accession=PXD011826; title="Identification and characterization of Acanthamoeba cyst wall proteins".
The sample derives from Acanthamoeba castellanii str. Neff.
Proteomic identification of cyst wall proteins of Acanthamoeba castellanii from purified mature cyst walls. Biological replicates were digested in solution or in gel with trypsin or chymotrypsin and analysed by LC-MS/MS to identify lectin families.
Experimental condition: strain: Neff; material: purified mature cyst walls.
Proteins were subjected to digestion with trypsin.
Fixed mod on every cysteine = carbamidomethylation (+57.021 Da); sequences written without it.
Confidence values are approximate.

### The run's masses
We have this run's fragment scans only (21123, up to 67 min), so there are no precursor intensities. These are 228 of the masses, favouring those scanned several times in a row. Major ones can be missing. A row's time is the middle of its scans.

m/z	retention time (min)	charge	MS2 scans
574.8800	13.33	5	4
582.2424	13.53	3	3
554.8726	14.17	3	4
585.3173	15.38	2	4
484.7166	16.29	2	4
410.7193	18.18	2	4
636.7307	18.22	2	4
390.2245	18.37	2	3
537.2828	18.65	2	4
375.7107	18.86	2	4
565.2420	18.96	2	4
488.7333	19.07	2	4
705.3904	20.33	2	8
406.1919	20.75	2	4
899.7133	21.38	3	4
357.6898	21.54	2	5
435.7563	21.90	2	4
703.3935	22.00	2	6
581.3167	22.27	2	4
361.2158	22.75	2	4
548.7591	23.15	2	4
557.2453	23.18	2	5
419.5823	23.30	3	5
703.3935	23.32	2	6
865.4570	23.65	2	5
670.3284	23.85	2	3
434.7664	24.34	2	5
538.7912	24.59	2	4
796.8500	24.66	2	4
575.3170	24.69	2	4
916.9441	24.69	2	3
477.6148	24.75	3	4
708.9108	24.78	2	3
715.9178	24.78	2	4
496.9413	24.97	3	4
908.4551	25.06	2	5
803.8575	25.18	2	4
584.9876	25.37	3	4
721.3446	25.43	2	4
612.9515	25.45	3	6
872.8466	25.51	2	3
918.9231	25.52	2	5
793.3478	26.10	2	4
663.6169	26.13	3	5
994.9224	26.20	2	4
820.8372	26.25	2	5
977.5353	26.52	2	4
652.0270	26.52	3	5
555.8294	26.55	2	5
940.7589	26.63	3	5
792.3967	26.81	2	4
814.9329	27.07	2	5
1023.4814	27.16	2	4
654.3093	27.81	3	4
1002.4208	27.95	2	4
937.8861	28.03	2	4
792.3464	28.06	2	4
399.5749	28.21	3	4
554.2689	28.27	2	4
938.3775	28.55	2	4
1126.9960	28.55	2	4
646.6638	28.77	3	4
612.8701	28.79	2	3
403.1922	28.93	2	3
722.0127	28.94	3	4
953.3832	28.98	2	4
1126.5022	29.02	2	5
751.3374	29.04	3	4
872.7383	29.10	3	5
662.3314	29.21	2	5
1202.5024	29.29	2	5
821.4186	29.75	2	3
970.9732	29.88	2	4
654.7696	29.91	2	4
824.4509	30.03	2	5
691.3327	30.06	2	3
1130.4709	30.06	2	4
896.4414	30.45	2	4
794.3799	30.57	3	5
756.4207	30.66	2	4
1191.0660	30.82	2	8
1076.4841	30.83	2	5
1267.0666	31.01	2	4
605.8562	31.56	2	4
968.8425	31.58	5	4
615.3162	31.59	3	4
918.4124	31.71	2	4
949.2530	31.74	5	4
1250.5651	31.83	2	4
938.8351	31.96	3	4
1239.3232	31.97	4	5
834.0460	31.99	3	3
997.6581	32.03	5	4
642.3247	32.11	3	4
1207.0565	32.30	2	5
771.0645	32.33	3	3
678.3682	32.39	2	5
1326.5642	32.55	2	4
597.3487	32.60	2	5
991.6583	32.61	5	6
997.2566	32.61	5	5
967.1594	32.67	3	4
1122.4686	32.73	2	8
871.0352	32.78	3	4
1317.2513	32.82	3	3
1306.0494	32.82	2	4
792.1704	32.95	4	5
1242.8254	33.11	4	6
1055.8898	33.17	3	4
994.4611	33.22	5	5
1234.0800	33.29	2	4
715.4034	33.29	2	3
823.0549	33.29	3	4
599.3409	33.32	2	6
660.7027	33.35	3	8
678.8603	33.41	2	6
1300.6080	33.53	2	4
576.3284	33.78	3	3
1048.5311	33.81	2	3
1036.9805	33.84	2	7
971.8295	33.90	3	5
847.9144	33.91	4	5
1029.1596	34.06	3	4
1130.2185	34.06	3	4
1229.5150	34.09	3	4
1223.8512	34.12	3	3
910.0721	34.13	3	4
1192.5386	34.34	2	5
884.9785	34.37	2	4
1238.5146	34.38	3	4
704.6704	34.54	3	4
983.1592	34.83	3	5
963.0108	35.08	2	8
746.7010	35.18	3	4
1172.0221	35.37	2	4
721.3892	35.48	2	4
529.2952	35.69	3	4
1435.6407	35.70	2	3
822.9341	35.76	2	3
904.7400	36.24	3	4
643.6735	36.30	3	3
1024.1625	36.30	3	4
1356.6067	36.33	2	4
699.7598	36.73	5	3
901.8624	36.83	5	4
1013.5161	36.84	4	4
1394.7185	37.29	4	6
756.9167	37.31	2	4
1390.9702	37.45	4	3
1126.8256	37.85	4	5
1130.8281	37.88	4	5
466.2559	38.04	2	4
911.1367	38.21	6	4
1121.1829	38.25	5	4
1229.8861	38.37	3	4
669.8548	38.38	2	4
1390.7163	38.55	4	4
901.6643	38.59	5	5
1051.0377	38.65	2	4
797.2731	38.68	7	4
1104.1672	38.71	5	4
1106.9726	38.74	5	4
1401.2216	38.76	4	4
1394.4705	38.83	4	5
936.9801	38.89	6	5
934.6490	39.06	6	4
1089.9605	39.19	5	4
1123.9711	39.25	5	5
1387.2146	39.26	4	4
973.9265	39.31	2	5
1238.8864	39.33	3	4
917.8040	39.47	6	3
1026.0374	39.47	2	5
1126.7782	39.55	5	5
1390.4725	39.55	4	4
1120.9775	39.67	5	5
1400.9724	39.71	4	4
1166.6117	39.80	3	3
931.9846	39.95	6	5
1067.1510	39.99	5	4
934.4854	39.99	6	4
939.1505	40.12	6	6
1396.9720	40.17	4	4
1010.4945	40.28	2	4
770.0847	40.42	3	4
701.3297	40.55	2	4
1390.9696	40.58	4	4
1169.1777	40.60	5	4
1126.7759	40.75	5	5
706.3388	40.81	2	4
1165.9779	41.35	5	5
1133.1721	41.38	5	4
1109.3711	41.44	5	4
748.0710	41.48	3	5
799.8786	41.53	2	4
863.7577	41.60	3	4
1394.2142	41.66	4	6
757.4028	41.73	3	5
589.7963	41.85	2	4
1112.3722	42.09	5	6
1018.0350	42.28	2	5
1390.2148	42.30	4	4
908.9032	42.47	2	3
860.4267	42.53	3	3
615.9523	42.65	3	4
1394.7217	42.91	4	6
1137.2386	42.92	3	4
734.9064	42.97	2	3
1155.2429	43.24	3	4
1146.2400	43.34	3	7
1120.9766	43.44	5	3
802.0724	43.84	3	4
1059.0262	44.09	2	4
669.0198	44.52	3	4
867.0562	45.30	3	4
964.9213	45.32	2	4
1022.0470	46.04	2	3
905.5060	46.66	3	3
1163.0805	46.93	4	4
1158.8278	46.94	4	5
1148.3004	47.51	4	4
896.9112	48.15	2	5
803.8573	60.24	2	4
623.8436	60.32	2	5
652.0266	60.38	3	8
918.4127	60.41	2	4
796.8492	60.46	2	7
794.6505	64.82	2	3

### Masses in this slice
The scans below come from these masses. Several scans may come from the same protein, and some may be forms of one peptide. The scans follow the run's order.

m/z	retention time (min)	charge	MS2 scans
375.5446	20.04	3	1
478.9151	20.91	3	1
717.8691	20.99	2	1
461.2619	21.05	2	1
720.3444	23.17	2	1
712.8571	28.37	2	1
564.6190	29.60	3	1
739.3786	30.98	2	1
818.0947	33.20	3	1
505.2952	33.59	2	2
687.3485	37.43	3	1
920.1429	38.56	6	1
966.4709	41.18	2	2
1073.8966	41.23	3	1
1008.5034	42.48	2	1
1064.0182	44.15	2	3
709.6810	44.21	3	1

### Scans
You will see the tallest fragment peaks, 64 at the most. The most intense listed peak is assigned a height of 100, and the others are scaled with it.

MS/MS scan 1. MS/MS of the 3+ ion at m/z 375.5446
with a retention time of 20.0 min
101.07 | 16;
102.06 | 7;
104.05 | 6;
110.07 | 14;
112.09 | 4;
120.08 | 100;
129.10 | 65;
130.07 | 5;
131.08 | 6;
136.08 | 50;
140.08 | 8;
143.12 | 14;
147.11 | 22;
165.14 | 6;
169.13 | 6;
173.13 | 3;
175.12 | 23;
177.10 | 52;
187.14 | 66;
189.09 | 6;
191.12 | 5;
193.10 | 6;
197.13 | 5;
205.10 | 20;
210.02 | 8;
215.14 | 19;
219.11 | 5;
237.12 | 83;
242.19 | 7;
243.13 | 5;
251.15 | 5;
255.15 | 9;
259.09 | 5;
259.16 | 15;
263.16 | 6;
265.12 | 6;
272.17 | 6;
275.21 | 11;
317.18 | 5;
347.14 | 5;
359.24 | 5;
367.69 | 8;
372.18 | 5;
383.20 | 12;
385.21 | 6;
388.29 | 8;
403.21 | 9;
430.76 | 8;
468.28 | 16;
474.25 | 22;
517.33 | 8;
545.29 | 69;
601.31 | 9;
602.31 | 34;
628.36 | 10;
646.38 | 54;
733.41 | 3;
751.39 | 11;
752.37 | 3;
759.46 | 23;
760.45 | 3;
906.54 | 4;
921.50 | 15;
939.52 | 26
Match: TYTLEELKK
Confidence: 99%
Fragment matches: 102.06 (E immonium), 129.10 (y1-H2O), 136.08 (Y immonium), 147.11 (y1), 237.12 (a2), 265.12 (b2), 275.21 (y2), 372.18 (int. LEE), 388.29 (y3), 430.76 (y7(2+)), 517.33 (y4), 628.36 (y5-H2O), 646.38 (y5), 759.46 (y6)

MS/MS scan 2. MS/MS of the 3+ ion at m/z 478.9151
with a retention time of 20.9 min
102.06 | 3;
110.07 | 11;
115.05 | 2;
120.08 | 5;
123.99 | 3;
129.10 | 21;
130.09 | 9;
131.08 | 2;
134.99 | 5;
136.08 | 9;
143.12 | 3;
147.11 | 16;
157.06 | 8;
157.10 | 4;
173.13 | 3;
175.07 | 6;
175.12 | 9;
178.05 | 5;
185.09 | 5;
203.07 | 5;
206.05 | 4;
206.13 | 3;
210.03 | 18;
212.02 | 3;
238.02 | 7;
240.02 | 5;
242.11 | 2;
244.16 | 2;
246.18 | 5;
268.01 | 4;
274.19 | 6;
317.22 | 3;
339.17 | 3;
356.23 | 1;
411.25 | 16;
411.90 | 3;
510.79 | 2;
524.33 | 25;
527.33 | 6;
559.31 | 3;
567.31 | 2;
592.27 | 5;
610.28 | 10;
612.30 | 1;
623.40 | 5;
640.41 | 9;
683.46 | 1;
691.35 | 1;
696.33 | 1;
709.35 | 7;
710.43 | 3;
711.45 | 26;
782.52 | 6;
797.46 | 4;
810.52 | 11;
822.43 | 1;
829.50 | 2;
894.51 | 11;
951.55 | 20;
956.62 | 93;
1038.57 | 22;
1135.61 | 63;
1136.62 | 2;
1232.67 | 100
Match: SDPPSGPSSVLHVR
Confidence: 99%
Fragment matches: 110.07 (H immonium), 157.10 (int. PS-CO), 175.07 (a2), 175.12 (y1), 185.09 (int. PS), 203.07 (b2), 206.13 (y3(2+)), 242.11 (int. PSG), 274.19 (y2), 339.17 (int. PPSG), 411.25 (y3), 510.79 (y10-H2O(2+)), 524.33 (y4), 559.31 (y11-H2O(2+)), 623.40 (y5), 710.43 (y6), 797.46 (y7), 894.51 (y8), 951.55 (y9), 1038.57 (y10), 1232.67 (y12)

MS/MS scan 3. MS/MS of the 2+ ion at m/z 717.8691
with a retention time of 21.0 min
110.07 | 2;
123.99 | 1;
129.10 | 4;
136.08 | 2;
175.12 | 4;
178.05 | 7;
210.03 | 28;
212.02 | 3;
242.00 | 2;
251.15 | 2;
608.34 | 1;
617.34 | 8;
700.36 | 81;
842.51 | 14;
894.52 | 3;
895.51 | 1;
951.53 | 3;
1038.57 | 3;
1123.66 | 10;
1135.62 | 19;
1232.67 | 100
The same neutral mass as scan 2, at another charge and at about the same time. Shared peaks include scan 2's y1, y8, y9, y10 and y12.
Match: SDPPSGPSSVLHVR
Confidence: 90%
Fragment matches: 110.07 (H immonium), 175.12 (y1), 251.15 (int. LH), 894.52 (y8), 951.53 (y9), 1038.57 (y10), 1135.62 (y11), 1232.67 (y12)

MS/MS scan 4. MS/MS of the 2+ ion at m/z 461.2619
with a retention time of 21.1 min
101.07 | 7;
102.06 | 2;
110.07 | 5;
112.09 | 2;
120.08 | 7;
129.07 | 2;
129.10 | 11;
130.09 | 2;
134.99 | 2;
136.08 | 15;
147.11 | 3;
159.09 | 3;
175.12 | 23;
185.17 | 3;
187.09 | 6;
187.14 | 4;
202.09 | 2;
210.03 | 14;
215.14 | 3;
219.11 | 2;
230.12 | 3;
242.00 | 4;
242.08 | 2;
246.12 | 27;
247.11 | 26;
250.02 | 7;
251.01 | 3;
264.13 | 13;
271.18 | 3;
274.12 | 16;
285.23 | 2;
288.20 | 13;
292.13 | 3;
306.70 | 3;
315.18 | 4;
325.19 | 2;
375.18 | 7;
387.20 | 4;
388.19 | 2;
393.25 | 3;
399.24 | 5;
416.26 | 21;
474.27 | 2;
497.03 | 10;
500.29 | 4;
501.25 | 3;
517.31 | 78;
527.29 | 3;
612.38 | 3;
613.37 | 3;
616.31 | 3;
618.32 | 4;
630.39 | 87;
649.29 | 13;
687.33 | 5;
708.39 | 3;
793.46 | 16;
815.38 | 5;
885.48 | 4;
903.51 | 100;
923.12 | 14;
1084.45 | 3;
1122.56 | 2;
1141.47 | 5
Match: QYLTQLR
Confidence: 99%
Fragment matches: 101.07 (a1), 112.09 (R-NH3 immonium), 136.08 (Y immonium), 175.12 (y1), 187.14 (int. LT-CO), 215.14 (int. LT), 230.12 (int. TQ), 264.13 (a2), 271.18 (y2-NH3), 274.12 (b2-H2O), 288.20 (y2), 292.13 (b2), 306.70 (y5-H2O(2+)), 387.20 (b3-H2O), 388.19 (b3-NH3), 399.24 (y3-NH3), 416.26 (y3), 500.29 (y4-NH3), 517.31 (y4), 612.38 (y5-H2O), 613.37 (y5-NH3), 616.31 (b5-H2O), 630.39 (y5), 793.46 (y6)

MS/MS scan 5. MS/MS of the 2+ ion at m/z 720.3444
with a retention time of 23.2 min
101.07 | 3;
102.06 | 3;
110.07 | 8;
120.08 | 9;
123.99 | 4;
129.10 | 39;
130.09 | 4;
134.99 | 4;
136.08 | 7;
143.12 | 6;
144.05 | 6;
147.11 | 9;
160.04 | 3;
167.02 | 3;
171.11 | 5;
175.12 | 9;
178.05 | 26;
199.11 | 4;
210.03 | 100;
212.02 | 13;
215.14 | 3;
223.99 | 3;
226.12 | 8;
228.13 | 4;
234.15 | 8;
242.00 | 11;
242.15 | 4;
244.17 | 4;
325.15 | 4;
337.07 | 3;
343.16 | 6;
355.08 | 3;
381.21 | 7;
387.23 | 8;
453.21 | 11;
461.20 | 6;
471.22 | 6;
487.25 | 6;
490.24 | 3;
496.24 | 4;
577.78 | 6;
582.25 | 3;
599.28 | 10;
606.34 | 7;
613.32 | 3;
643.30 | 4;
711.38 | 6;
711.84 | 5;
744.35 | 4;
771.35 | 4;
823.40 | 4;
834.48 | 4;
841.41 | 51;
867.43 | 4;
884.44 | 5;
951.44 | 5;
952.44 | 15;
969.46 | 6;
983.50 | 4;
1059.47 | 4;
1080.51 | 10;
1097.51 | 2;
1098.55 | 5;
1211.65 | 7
Match: [+42.0106]-GDKQQPTFDFSK
Confidence: 99%
Fragment matches: 101.07 (Q immonium), 120.08 (F immonium), 129.10 (y1-H2O), 130.09 (y1-NH3), 147.11 (y1), 234.15 (y2), 325.15 (b3-H2O), 343.16 (b3), 381.21 (y3), 453.21 (b4-H2O), 461.20 (int. PTFD), 471.22 (b4), 496.24 (y4), 582.25 (b5-NH3), 599.28 (b5), 613.32 (y10(2+)), 643.30 (y5), 711.84 (prec-NH3(2+)), 744.35 (y6), 823.40 (y7-H2O), 841.41 (y7), 952.44 (y8-NH3), 969.46 (y8), 1059.47 (b9), 1080.51 (y9-NH3), 1097.51 (y9)

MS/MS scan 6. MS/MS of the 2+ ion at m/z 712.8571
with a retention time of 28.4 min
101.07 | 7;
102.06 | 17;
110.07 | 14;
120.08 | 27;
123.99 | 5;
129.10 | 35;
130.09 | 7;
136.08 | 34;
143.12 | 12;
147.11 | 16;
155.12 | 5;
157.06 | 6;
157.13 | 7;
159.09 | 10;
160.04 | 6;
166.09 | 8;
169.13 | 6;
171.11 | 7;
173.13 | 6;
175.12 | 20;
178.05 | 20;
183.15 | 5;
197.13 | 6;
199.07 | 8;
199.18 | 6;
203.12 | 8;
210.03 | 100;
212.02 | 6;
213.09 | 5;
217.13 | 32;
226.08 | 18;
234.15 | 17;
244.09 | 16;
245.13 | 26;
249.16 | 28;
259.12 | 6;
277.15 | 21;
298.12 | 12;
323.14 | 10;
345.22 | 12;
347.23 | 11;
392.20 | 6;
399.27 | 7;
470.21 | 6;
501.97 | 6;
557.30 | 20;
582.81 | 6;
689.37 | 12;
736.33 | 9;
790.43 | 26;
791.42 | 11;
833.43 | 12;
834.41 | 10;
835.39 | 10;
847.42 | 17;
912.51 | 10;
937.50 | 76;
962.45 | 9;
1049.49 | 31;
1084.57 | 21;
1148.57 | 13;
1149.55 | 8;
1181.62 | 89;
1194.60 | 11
Match: ENPFFTNEVISK
Confidence: 99%
Fragment matches: 102.06 (a1), 120.08 (F immonium), 129.10 (y1-H2O), 130.09 (y1-NH3), 147.11 (y1), 226.08 (b2-H2O), 234.15 (y2), 244.09 (b2), 323.14 (b3-H2O), 347.23 (y3), 392.20 (int. PFF), 470.21 (b4-H2O), 736.33 (b6), 790.43 (y7), 937.50 (y8), 1084.57 (y9), 1181.62 (y10)

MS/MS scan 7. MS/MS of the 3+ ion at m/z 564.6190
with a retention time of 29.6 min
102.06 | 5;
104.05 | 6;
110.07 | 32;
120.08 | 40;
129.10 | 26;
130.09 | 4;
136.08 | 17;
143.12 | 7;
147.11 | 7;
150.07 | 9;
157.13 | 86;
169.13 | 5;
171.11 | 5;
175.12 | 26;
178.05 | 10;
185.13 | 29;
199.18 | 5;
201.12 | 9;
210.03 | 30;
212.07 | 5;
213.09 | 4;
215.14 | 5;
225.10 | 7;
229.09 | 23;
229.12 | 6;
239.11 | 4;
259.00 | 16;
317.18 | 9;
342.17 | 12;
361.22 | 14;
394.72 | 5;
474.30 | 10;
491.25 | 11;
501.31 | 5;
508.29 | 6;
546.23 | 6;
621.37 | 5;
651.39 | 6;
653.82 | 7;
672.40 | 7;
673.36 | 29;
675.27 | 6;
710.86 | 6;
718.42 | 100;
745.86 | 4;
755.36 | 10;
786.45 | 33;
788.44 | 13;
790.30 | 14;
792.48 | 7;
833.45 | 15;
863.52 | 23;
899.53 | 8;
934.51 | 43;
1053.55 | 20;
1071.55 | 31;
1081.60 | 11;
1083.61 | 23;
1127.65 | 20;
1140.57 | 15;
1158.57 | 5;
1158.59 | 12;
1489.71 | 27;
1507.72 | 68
Match: AISDFSHTDPFISVR
Confidence: 99%
Fragment matches: 110.07 (H immonium), 120.08 (F immonium), 157.13 (a2), 175.12 (y1), 185.13 (b2), 201.12 (int. IS), 213.09 (int. DP), 225.10 (int. SH), 239.11 (int. HT), 361.22 (y3), 474.30 (y4), 621.37 (y5), 718.42 (y6), 833.45 (y7), 1053.55 (y9-H2O), 1071.55 (y9), 1140.57 (y10-H2O), 1158.59 (y10), 1489.71 (y13-H2O), 1507.72 (y13)

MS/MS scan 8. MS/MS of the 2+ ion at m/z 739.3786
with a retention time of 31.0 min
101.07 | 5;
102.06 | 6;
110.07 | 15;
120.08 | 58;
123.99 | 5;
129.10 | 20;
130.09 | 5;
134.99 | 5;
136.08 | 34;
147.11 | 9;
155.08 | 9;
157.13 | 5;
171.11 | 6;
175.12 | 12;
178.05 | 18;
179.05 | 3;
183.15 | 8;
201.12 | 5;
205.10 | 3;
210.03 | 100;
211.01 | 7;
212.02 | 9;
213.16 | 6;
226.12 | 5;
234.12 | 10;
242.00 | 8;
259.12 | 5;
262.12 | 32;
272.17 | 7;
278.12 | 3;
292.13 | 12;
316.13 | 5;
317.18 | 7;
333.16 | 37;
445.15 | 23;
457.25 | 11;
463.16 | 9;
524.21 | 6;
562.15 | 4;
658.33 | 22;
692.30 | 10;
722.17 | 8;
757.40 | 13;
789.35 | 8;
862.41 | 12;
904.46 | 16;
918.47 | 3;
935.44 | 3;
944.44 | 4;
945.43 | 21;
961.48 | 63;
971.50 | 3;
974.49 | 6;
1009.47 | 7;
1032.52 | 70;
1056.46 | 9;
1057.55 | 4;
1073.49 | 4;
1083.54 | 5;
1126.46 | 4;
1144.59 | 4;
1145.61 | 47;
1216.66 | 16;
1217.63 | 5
Match: NFALAGFVSNPANR
Confidence: 99%
Fragment matches: 120.08 (F immonium), 175.12 (y1), 205.10 (int. GF), 234.12 (a2), 262.12 (b2), 316.13 (b3-NH3), 333.16 (b3), 457.25 (y4), 658.33 (y6), 757.40 (y7), 904.46 (y8), 961.48 (y9), 1032.52 (y10), 1145.61 (y11)

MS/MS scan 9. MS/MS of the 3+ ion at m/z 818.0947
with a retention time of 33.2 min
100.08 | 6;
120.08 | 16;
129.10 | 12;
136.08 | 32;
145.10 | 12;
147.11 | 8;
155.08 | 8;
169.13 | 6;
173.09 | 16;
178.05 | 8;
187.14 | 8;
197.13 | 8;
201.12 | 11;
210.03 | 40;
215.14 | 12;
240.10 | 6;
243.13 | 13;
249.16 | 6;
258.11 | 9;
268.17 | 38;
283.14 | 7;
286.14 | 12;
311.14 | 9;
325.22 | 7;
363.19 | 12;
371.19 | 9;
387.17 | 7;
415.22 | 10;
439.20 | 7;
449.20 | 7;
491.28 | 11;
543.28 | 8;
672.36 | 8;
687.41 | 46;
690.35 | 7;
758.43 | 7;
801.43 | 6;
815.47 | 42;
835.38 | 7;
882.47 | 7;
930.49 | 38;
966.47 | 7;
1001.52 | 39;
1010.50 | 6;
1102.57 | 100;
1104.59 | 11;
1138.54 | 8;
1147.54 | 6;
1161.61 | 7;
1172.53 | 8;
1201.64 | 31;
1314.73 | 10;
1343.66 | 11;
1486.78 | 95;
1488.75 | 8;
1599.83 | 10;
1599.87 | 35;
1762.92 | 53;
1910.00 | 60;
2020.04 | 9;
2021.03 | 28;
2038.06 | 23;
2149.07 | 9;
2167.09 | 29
Match: ATLEQFYIGDLVTADGAPVKSEK
Confidence: 99%
Fragment matches: 120.08 (F immonium), 129.10 (y1-H2O), 136.08 (Y immonium), 145.10 (a2), 147.11 (y1), 155.08 (b2-H2O), 169.13 (int. PV-CO), 173.09 (b2), 187.14 (int. TL-CO), 197.13 (int. PV), 201.12 (int. VT), 215.14 (int. TL), 240.10 (int. EQ-H2O), 243.13 (int. LE), 258.11 (int. EQ), 268.17 (b3-H2O), 283.14 (int. FY-CO), 286.14 (int. IGD), 311.14 (int. FY), 325.22 (int. PVK), 363.19 (y3), 371.19 (int. LEQ), 415.22 (b4), 439.20 (int. QFY), 449.20 (int. YIGD), 491.28 (y4), 543.28 (b5), 687.41 (y6), 690.35 (b6), 815.47 (y8), 930.49 (y9), 1001.52 (y10), 1102.57 (y11), 1138.54 (b10), 1201.64 (y12), 1314.73 (y13), 1486.78 (y15), 1599.87 (y16), 1762.92 (y17), 1910.00 (y18), 2020.04 (y19-H2O), 2021.03 (y19-NH3), 2038.06 (y19), 2149.07 (y20-H2O), 2167.09 (y20)

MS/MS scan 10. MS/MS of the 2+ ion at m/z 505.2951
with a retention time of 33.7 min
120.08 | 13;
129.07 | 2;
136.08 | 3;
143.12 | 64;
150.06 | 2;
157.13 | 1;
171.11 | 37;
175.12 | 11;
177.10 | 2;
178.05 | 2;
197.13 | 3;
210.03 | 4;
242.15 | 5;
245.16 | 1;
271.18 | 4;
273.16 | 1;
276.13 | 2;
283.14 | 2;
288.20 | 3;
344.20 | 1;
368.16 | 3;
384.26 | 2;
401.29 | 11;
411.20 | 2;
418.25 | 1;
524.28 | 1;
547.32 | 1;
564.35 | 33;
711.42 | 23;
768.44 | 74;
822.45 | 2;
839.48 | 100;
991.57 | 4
Match: no confident match

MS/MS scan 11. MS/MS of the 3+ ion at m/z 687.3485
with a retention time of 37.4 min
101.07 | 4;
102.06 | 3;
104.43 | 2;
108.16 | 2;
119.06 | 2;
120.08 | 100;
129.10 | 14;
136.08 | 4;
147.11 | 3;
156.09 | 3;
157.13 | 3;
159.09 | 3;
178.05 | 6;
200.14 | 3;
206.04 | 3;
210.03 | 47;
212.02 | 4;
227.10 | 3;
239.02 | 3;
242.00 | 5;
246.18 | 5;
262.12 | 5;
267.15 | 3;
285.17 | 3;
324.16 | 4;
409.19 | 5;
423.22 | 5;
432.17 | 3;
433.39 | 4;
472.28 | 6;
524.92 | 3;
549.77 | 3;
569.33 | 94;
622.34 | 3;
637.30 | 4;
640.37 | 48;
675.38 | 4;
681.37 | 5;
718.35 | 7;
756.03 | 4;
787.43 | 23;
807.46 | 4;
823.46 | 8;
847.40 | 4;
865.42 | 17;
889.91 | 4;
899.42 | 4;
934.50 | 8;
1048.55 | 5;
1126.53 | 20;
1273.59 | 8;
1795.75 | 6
Match: KSFGPGGSFFNFFAPPEVK
Confidence: 99%
Fragment matches: 102.06 (E immonium), 120.08 (F immonium), 129.10 (y1-H2O), 147.11 (y1), 227.10 (int. PE), 246.18 (y2), 262.12 (int. FN), 285.17 (y5(2+)), 324.16 (int. PPE), 409.19 (int. FFN), 423.22 (int. PPEV), 472.28 (y4), 569.33 (y5), 637.30 (b12(2+)), 640.37 (y6), 718.35 (b8), 787.43 (y7), 847.40 (b9-H2O), 865.42 (b9), 899.42 (b17-NH3(2+)), 934.50 (y8), 1048.55 (y9), 1126.53 (b11), 1273.59 (b12)

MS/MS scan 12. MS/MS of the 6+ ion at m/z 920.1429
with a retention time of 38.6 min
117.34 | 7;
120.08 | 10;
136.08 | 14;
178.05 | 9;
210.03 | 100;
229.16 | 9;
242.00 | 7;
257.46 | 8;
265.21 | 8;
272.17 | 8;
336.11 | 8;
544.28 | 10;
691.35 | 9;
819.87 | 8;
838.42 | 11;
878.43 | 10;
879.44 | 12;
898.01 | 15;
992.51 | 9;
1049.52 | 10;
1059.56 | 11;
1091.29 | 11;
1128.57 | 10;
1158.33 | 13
Match: unassigned

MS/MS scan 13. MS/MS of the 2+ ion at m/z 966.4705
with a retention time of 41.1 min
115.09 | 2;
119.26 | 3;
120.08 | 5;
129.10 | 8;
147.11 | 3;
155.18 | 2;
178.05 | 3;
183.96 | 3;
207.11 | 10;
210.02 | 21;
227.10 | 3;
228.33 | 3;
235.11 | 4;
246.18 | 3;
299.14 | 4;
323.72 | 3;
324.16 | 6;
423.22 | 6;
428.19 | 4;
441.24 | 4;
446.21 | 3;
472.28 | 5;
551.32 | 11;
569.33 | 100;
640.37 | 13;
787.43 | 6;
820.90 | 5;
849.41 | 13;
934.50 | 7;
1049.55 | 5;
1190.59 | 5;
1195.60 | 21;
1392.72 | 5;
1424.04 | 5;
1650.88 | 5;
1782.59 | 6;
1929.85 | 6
Relative to scan 11, this peptide measures about 128.10 Da lighter. Shared peaks include that scan's y1, y2, y4, y5, y6, y7 and y8.
Match: SFGPGGSFFNFFAPPEVK
Confidence: 99%
Fragment matches: 120.08 (F immonium), 129.10 (y1-H2O), 147.11 (y1), 207.11 (a2), 227.10 (int. PE), 235.11 (b2), 246.18 (y2), 299.14 (int. PGGS), 324.16 (int. PPE), 423.22 (int. PPEV), 428.19 (b5-H2O), 446.21 (b5), 472.28 (y4), 551.32 (y5-H2O), 569.33 (y5), 640.37 (y6), 787.43 (y7), 820.90 (y15(2+)), 849.41 (y16(2+)), 934.50 (y8), 1195.60 (y10)

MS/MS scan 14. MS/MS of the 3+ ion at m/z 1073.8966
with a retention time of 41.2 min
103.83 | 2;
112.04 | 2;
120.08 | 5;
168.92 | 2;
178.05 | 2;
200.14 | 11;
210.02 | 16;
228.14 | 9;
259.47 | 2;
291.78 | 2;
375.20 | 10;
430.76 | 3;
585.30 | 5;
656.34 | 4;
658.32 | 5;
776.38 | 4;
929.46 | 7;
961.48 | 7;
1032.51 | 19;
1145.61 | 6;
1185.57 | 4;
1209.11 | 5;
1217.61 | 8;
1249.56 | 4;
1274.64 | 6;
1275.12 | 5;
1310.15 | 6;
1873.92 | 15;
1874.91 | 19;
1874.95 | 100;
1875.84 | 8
Relative to scan 8, this peptide measures about 1741.93 Da heavier. Shared peaks include scan 8's y6, y9, y10 and y11.
Match: NLFNLAIQNFAVPGDKNFALAGFVSNPANR
Confidence: 90%
Fragment matches: 120.08 (F immonium), 200.14 (a2), 228.14 (b2), 375.20 (b3), 585.30 (b5-NH3), 656.34 (b6-NH3), 658.32 (y6), 929.46 (y18-NH3(2+)), 961.48 (y9), 1032.51 (y10), 1145.61 (y11), 1209.11 (y23-NH3(2+)), 1217.61 (y23(2+)), 1874.95 (y18)

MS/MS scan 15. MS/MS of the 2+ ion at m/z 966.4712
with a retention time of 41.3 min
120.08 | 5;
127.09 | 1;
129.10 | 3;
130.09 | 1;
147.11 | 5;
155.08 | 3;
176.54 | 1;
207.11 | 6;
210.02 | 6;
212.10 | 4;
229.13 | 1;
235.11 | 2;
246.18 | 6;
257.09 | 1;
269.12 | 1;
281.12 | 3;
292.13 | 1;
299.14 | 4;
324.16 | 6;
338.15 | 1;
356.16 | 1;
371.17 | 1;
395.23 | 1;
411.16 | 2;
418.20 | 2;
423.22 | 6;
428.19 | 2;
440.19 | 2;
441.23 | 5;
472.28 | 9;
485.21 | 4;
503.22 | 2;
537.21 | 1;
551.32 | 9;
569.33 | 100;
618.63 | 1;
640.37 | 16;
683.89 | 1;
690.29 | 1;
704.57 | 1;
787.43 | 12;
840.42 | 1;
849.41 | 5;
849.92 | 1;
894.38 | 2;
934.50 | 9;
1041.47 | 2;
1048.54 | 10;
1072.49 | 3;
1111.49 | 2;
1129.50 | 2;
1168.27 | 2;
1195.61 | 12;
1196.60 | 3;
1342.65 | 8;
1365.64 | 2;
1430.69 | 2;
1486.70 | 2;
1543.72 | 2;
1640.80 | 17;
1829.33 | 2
The same precursor as scan 13 and at about the same time. Recurring here: scan 13's y2, y4, y5, y6, y7, y8, y10 and y16(2+).
Match: SFGPGGSFFNFFAPPEVK
Confidence: 99%
Fragment matches: 120.08 (F immonium), 127.09 (int. GP-CO), 129.10 (y1-H2O), 130.09 (y1-NH3), 147.11 (y1), 155.08 (int. GP), 207.11 (a2), 212.10 (int. GPG), 235.11 (b2), 246.18 (y2), 269.12 (int. GPGG), 292.13 (b3), 299.14 (int. PGGS), 324.16 (int. PPE), 371.17 (b4-H2O), 423.22 (int. PPEV), 428.19 (b5-H2O), 472.28 (y4), 485.21 (b6-H2O), 503.22 (b6), 551.32 (y5-H2O), 569.33 (y5), 640.37 (y6), 787.43 (y7), 849.41 (y16(2+)), 934.50 (y8), 1048.54 (y9), 1195.61 (y10), 1640.80 (y15)

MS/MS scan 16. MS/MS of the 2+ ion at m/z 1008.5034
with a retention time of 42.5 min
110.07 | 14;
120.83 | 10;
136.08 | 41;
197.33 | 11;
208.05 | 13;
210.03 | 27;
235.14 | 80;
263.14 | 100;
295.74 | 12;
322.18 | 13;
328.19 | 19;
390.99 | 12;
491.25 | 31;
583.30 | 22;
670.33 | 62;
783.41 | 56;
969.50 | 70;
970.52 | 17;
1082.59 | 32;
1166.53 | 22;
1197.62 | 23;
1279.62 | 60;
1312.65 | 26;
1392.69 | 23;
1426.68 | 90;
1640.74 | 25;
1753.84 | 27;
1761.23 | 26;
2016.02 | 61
Match: YVLDVNDDLSVLSGGFFR
Confidence: 99%
Fragment matches: 136.08 (Y immonium), 235.14 (a2), 263.14 (b2), 328.19 (int. VLD), 491.25 (b4), 583.30 (y5), 670.33 (y6), 783.41 (y7), 969.50 (y9), 1082.59 (y10), 1197.62 (y11), 1312.65 (y12), 1426.68 (y13)

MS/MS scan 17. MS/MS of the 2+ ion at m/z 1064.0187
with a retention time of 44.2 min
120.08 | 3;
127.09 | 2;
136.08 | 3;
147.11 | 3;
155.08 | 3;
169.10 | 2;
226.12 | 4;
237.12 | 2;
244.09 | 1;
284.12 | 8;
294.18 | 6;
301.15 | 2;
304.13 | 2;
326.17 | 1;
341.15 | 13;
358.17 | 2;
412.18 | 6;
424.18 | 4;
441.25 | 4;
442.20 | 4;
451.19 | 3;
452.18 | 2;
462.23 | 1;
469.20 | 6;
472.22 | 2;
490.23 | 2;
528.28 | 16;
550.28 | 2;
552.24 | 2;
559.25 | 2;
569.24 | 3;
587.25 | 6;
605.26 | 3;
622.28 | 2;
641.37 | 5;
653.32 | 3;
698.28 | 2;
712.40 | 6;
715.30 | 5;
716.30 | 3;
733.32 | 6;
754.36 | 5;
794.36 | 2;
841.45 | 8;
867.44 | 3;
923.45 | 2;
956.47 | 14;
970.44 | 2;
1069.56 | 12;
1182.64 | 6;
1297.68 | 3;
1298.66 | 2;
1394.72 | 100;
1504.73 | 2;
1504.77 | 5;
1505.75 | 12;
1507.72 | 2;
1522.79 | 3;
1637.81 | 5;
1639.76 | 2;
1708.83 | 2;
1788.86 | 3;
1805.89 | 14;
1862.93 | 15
Match: YTGPADQPDIIDEAISFFK
Confidence: 99%
Fragment matches: 120.08 (F immonium), 127.09 (int. GP-CO), 136.08 (Y immonium), 147.11 (y1), 155.08 (int. GP), 169.10 (int. PA), 226.12 (int. QP), 237.12 (a2), 244.09 (int. DQ), 284.12 (int. PAD), 294.18 (y2), 304.13 (b3-H2O), 326.17 (int. PDI), 341.15 (int. DQP), 412.18 (int. PADQ), 441.25 (y3), 462.23 (a5), 472.22 (b5-H2O), 490.23 (b5), 528.28 (y4), 587.25 (b6-H2O), 605.26 (b6), 641.37 (y5), 712.40 (y6), 715.30 (b7-H2O), 716.30 (b7-NH3), 733.32 (b7), 841.45 (y7), 923.45 (y17-NH3(2+)), 956.47 (y8), 1069.56 (y9), 1182.64 (y10), 1297.68 (y11), 1394.72 (y12), 1504.77 (y13-H2O), 1505.75 (y13-NH3), 1522.79 (y13), 1637.81 (y14), 1708.83 (y15), 1788.86 (y16-NH3), 1805.89 (y16), 1862.93 (y17)

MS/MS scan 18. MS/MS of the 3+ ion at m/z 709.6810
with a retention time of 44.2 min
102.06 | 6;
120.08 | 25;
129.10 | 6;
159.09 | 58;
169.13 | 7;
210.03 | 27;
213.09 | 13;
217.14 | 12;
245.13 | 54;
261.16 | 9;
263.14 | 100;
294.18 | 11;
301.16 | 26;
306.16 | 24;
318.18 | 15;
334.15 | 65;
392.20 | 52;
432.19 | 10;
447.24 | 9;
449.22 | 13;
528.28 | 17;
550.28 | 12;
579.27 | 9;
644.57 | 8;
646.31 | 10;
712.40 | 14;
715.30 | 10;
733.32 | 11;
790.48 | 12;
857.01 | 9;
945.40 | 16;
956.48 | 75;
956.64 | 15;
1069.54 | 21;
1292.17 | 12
The same neutral mass as scan 17, at another charge and at about the same time. The peaks in common include scan 17's b7, y2, y4, y6, y8 and y9.
Match: YTGPADQPDIIDEAISFFK
Confidence: 90%
Fragment matches: 102.06 (E immonium), 120.08 (F immonium), 129.10 (y1-H2O), 294.18 (y2), 528.28 (y4), 712.40 (y6), 715.30 (b7-H2O), 733.32 (b7), 945.40 (b9), 956.48 (y8), 1069.54 (y9)

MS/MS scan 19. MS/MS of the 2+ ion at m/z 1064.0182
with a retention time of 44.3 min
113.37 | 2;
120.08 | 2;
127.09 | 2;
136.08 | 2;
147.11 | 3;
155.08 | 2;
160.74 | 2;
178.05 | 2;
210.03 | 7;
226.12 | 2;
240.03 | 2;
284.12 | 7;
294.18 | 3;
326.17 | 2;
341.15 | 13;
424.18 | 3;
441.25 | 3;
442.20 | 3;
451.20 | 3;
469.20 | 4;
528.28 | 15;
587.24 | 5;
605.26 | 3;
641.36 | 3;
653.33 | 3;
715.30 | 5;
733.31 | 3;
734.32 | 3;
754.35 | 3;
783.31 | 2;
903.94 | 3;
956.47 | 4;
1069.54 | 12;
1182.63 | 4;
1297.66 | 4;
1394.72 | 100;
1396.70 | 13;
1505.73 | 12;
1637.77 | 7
Same neutral mass as scan 18, in a different charge state and at about the same time. The peaks in common include that scan's b7, y2, y4, y8 and y9.
Match: YTGPADQPDIIDEAISFFK
Confidence: 99%
Fragment matches: 120.08 (F immonium), 127.09 (int. GP-CO), 136.08 (Y immonium), 147.11 (y1), 155.08 (int. GP), 226.12 (int. QP), 284.12 (int. PAD), 294.18 (y2), 326.17 (int. PDI), 341.15 (int. DQP), 441.25 (y3), 528.28 (y4), 587.24 (b6-H2O), 605.26 (b6), 641.36 (y5), 715.30 (b7-H2O), 733.31 (b7), 956.47 (y8), 1069.54 (y9), 1182.63 (y10), 1297.66 (y11), 1394.72 (y12), 1505.73 (y13-NH3), 1637.77 (y14)

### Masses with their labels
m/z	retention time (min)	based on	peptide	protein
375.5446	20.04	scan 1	TYTLEELKK	Cytochrome b-like heme/steroid binding domain containing protein (L8HHF5)
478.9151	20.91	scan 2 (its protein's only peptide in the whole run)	SDPPSGPSSVLHVR	HnRNPL/PTB/hephaestus splicing factor subfamily protein (L8HLM4) (rests on one peptide)
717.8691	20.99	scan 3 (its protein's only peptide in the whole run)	SDPPSGPSSVLHVR	HnRNPL/PTB/hephaestus splicing factor subfamily protein (L8HLM4) (rests on one peptide)
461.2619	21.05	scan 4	QYLTQLR	Actin-related protein 2/3 complex subunit 3 (L8HDC1)
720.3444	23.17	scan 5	[+42.0106]-GDKQQPTFDFSK	Nucleosome assembly protein family (L8HAZ3)
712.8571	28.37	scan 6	ENPFFTNEVISK	Nucleosome assembly protein family (L8HAZ3)
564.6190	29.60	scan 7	AISDFSHTDPFISVR	CBS domain containing protein (L8GFG0)
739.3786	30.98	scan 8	NFALAGFVSNPANR	Actin-related protein 2/3 complex subunit 3 (L8HDC1)
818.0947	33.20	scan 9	ATLEQFYIGDLVTADGAPVKSEK	Cytochrome b-like heme/steroid binding domain containing protein (L8HHF5)
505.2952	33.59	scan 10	no label	-
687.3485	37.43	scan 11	KSFGPGGSFFNFFAPPEVK	Nucleosome assembly protein family (L8HAZ3)
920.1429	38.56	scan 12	no label	-
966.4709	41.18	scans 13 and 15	SFGPGGSFFNFFAPPEVK	Nucleosome assembly protein family (L8HAZ3)
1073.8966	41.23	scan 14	NLFNLAIQNFAVPGDKNFALAGFVSNPANR	Actin-related protein 2/3 complex subunit 3 (L8HDC1)
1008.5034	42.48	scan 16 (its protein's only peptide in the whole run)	YVLDVNDDLSVLSGGFFR	Thioesterase domain-containing protein (L8GI86) (rests on one peptide)
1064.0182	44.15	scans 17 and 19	YTGPADQPDIIDEAISFFK	Actin-related protein 2/3 complex subunit 3 (L8HDC1)
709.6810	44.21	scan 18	YTGPADQPDIIDEAISFFK	Actin-related protein 2/3 complex subunit 3 (L8HDC1)

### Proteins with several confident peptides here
- Scans 1 and 9: 2 peptides of Cytochrome b-like heme/steroid binding domain containing protein (ACA1_153270, L8HHF5). These scans cover residues 7-15 and 70-92 of its 141 residues.
- Scans 4, 8, 14, 17, 18 and 19: 4 peptides of Actin-related protein 2/3 complex subunit 3 (ACA1_149260, L8HDC1). These scans cover residues 20-38, 81-110 and 118-124 of its 160 residues.
- Scans 5, 6, 11, 13 and 15: 4 peptides of Nucleosome assembly protein family (ACA1_080660, L8HAZ3). These scans cover residues 2-13, 210-221 and 259-277 of its 367 residues.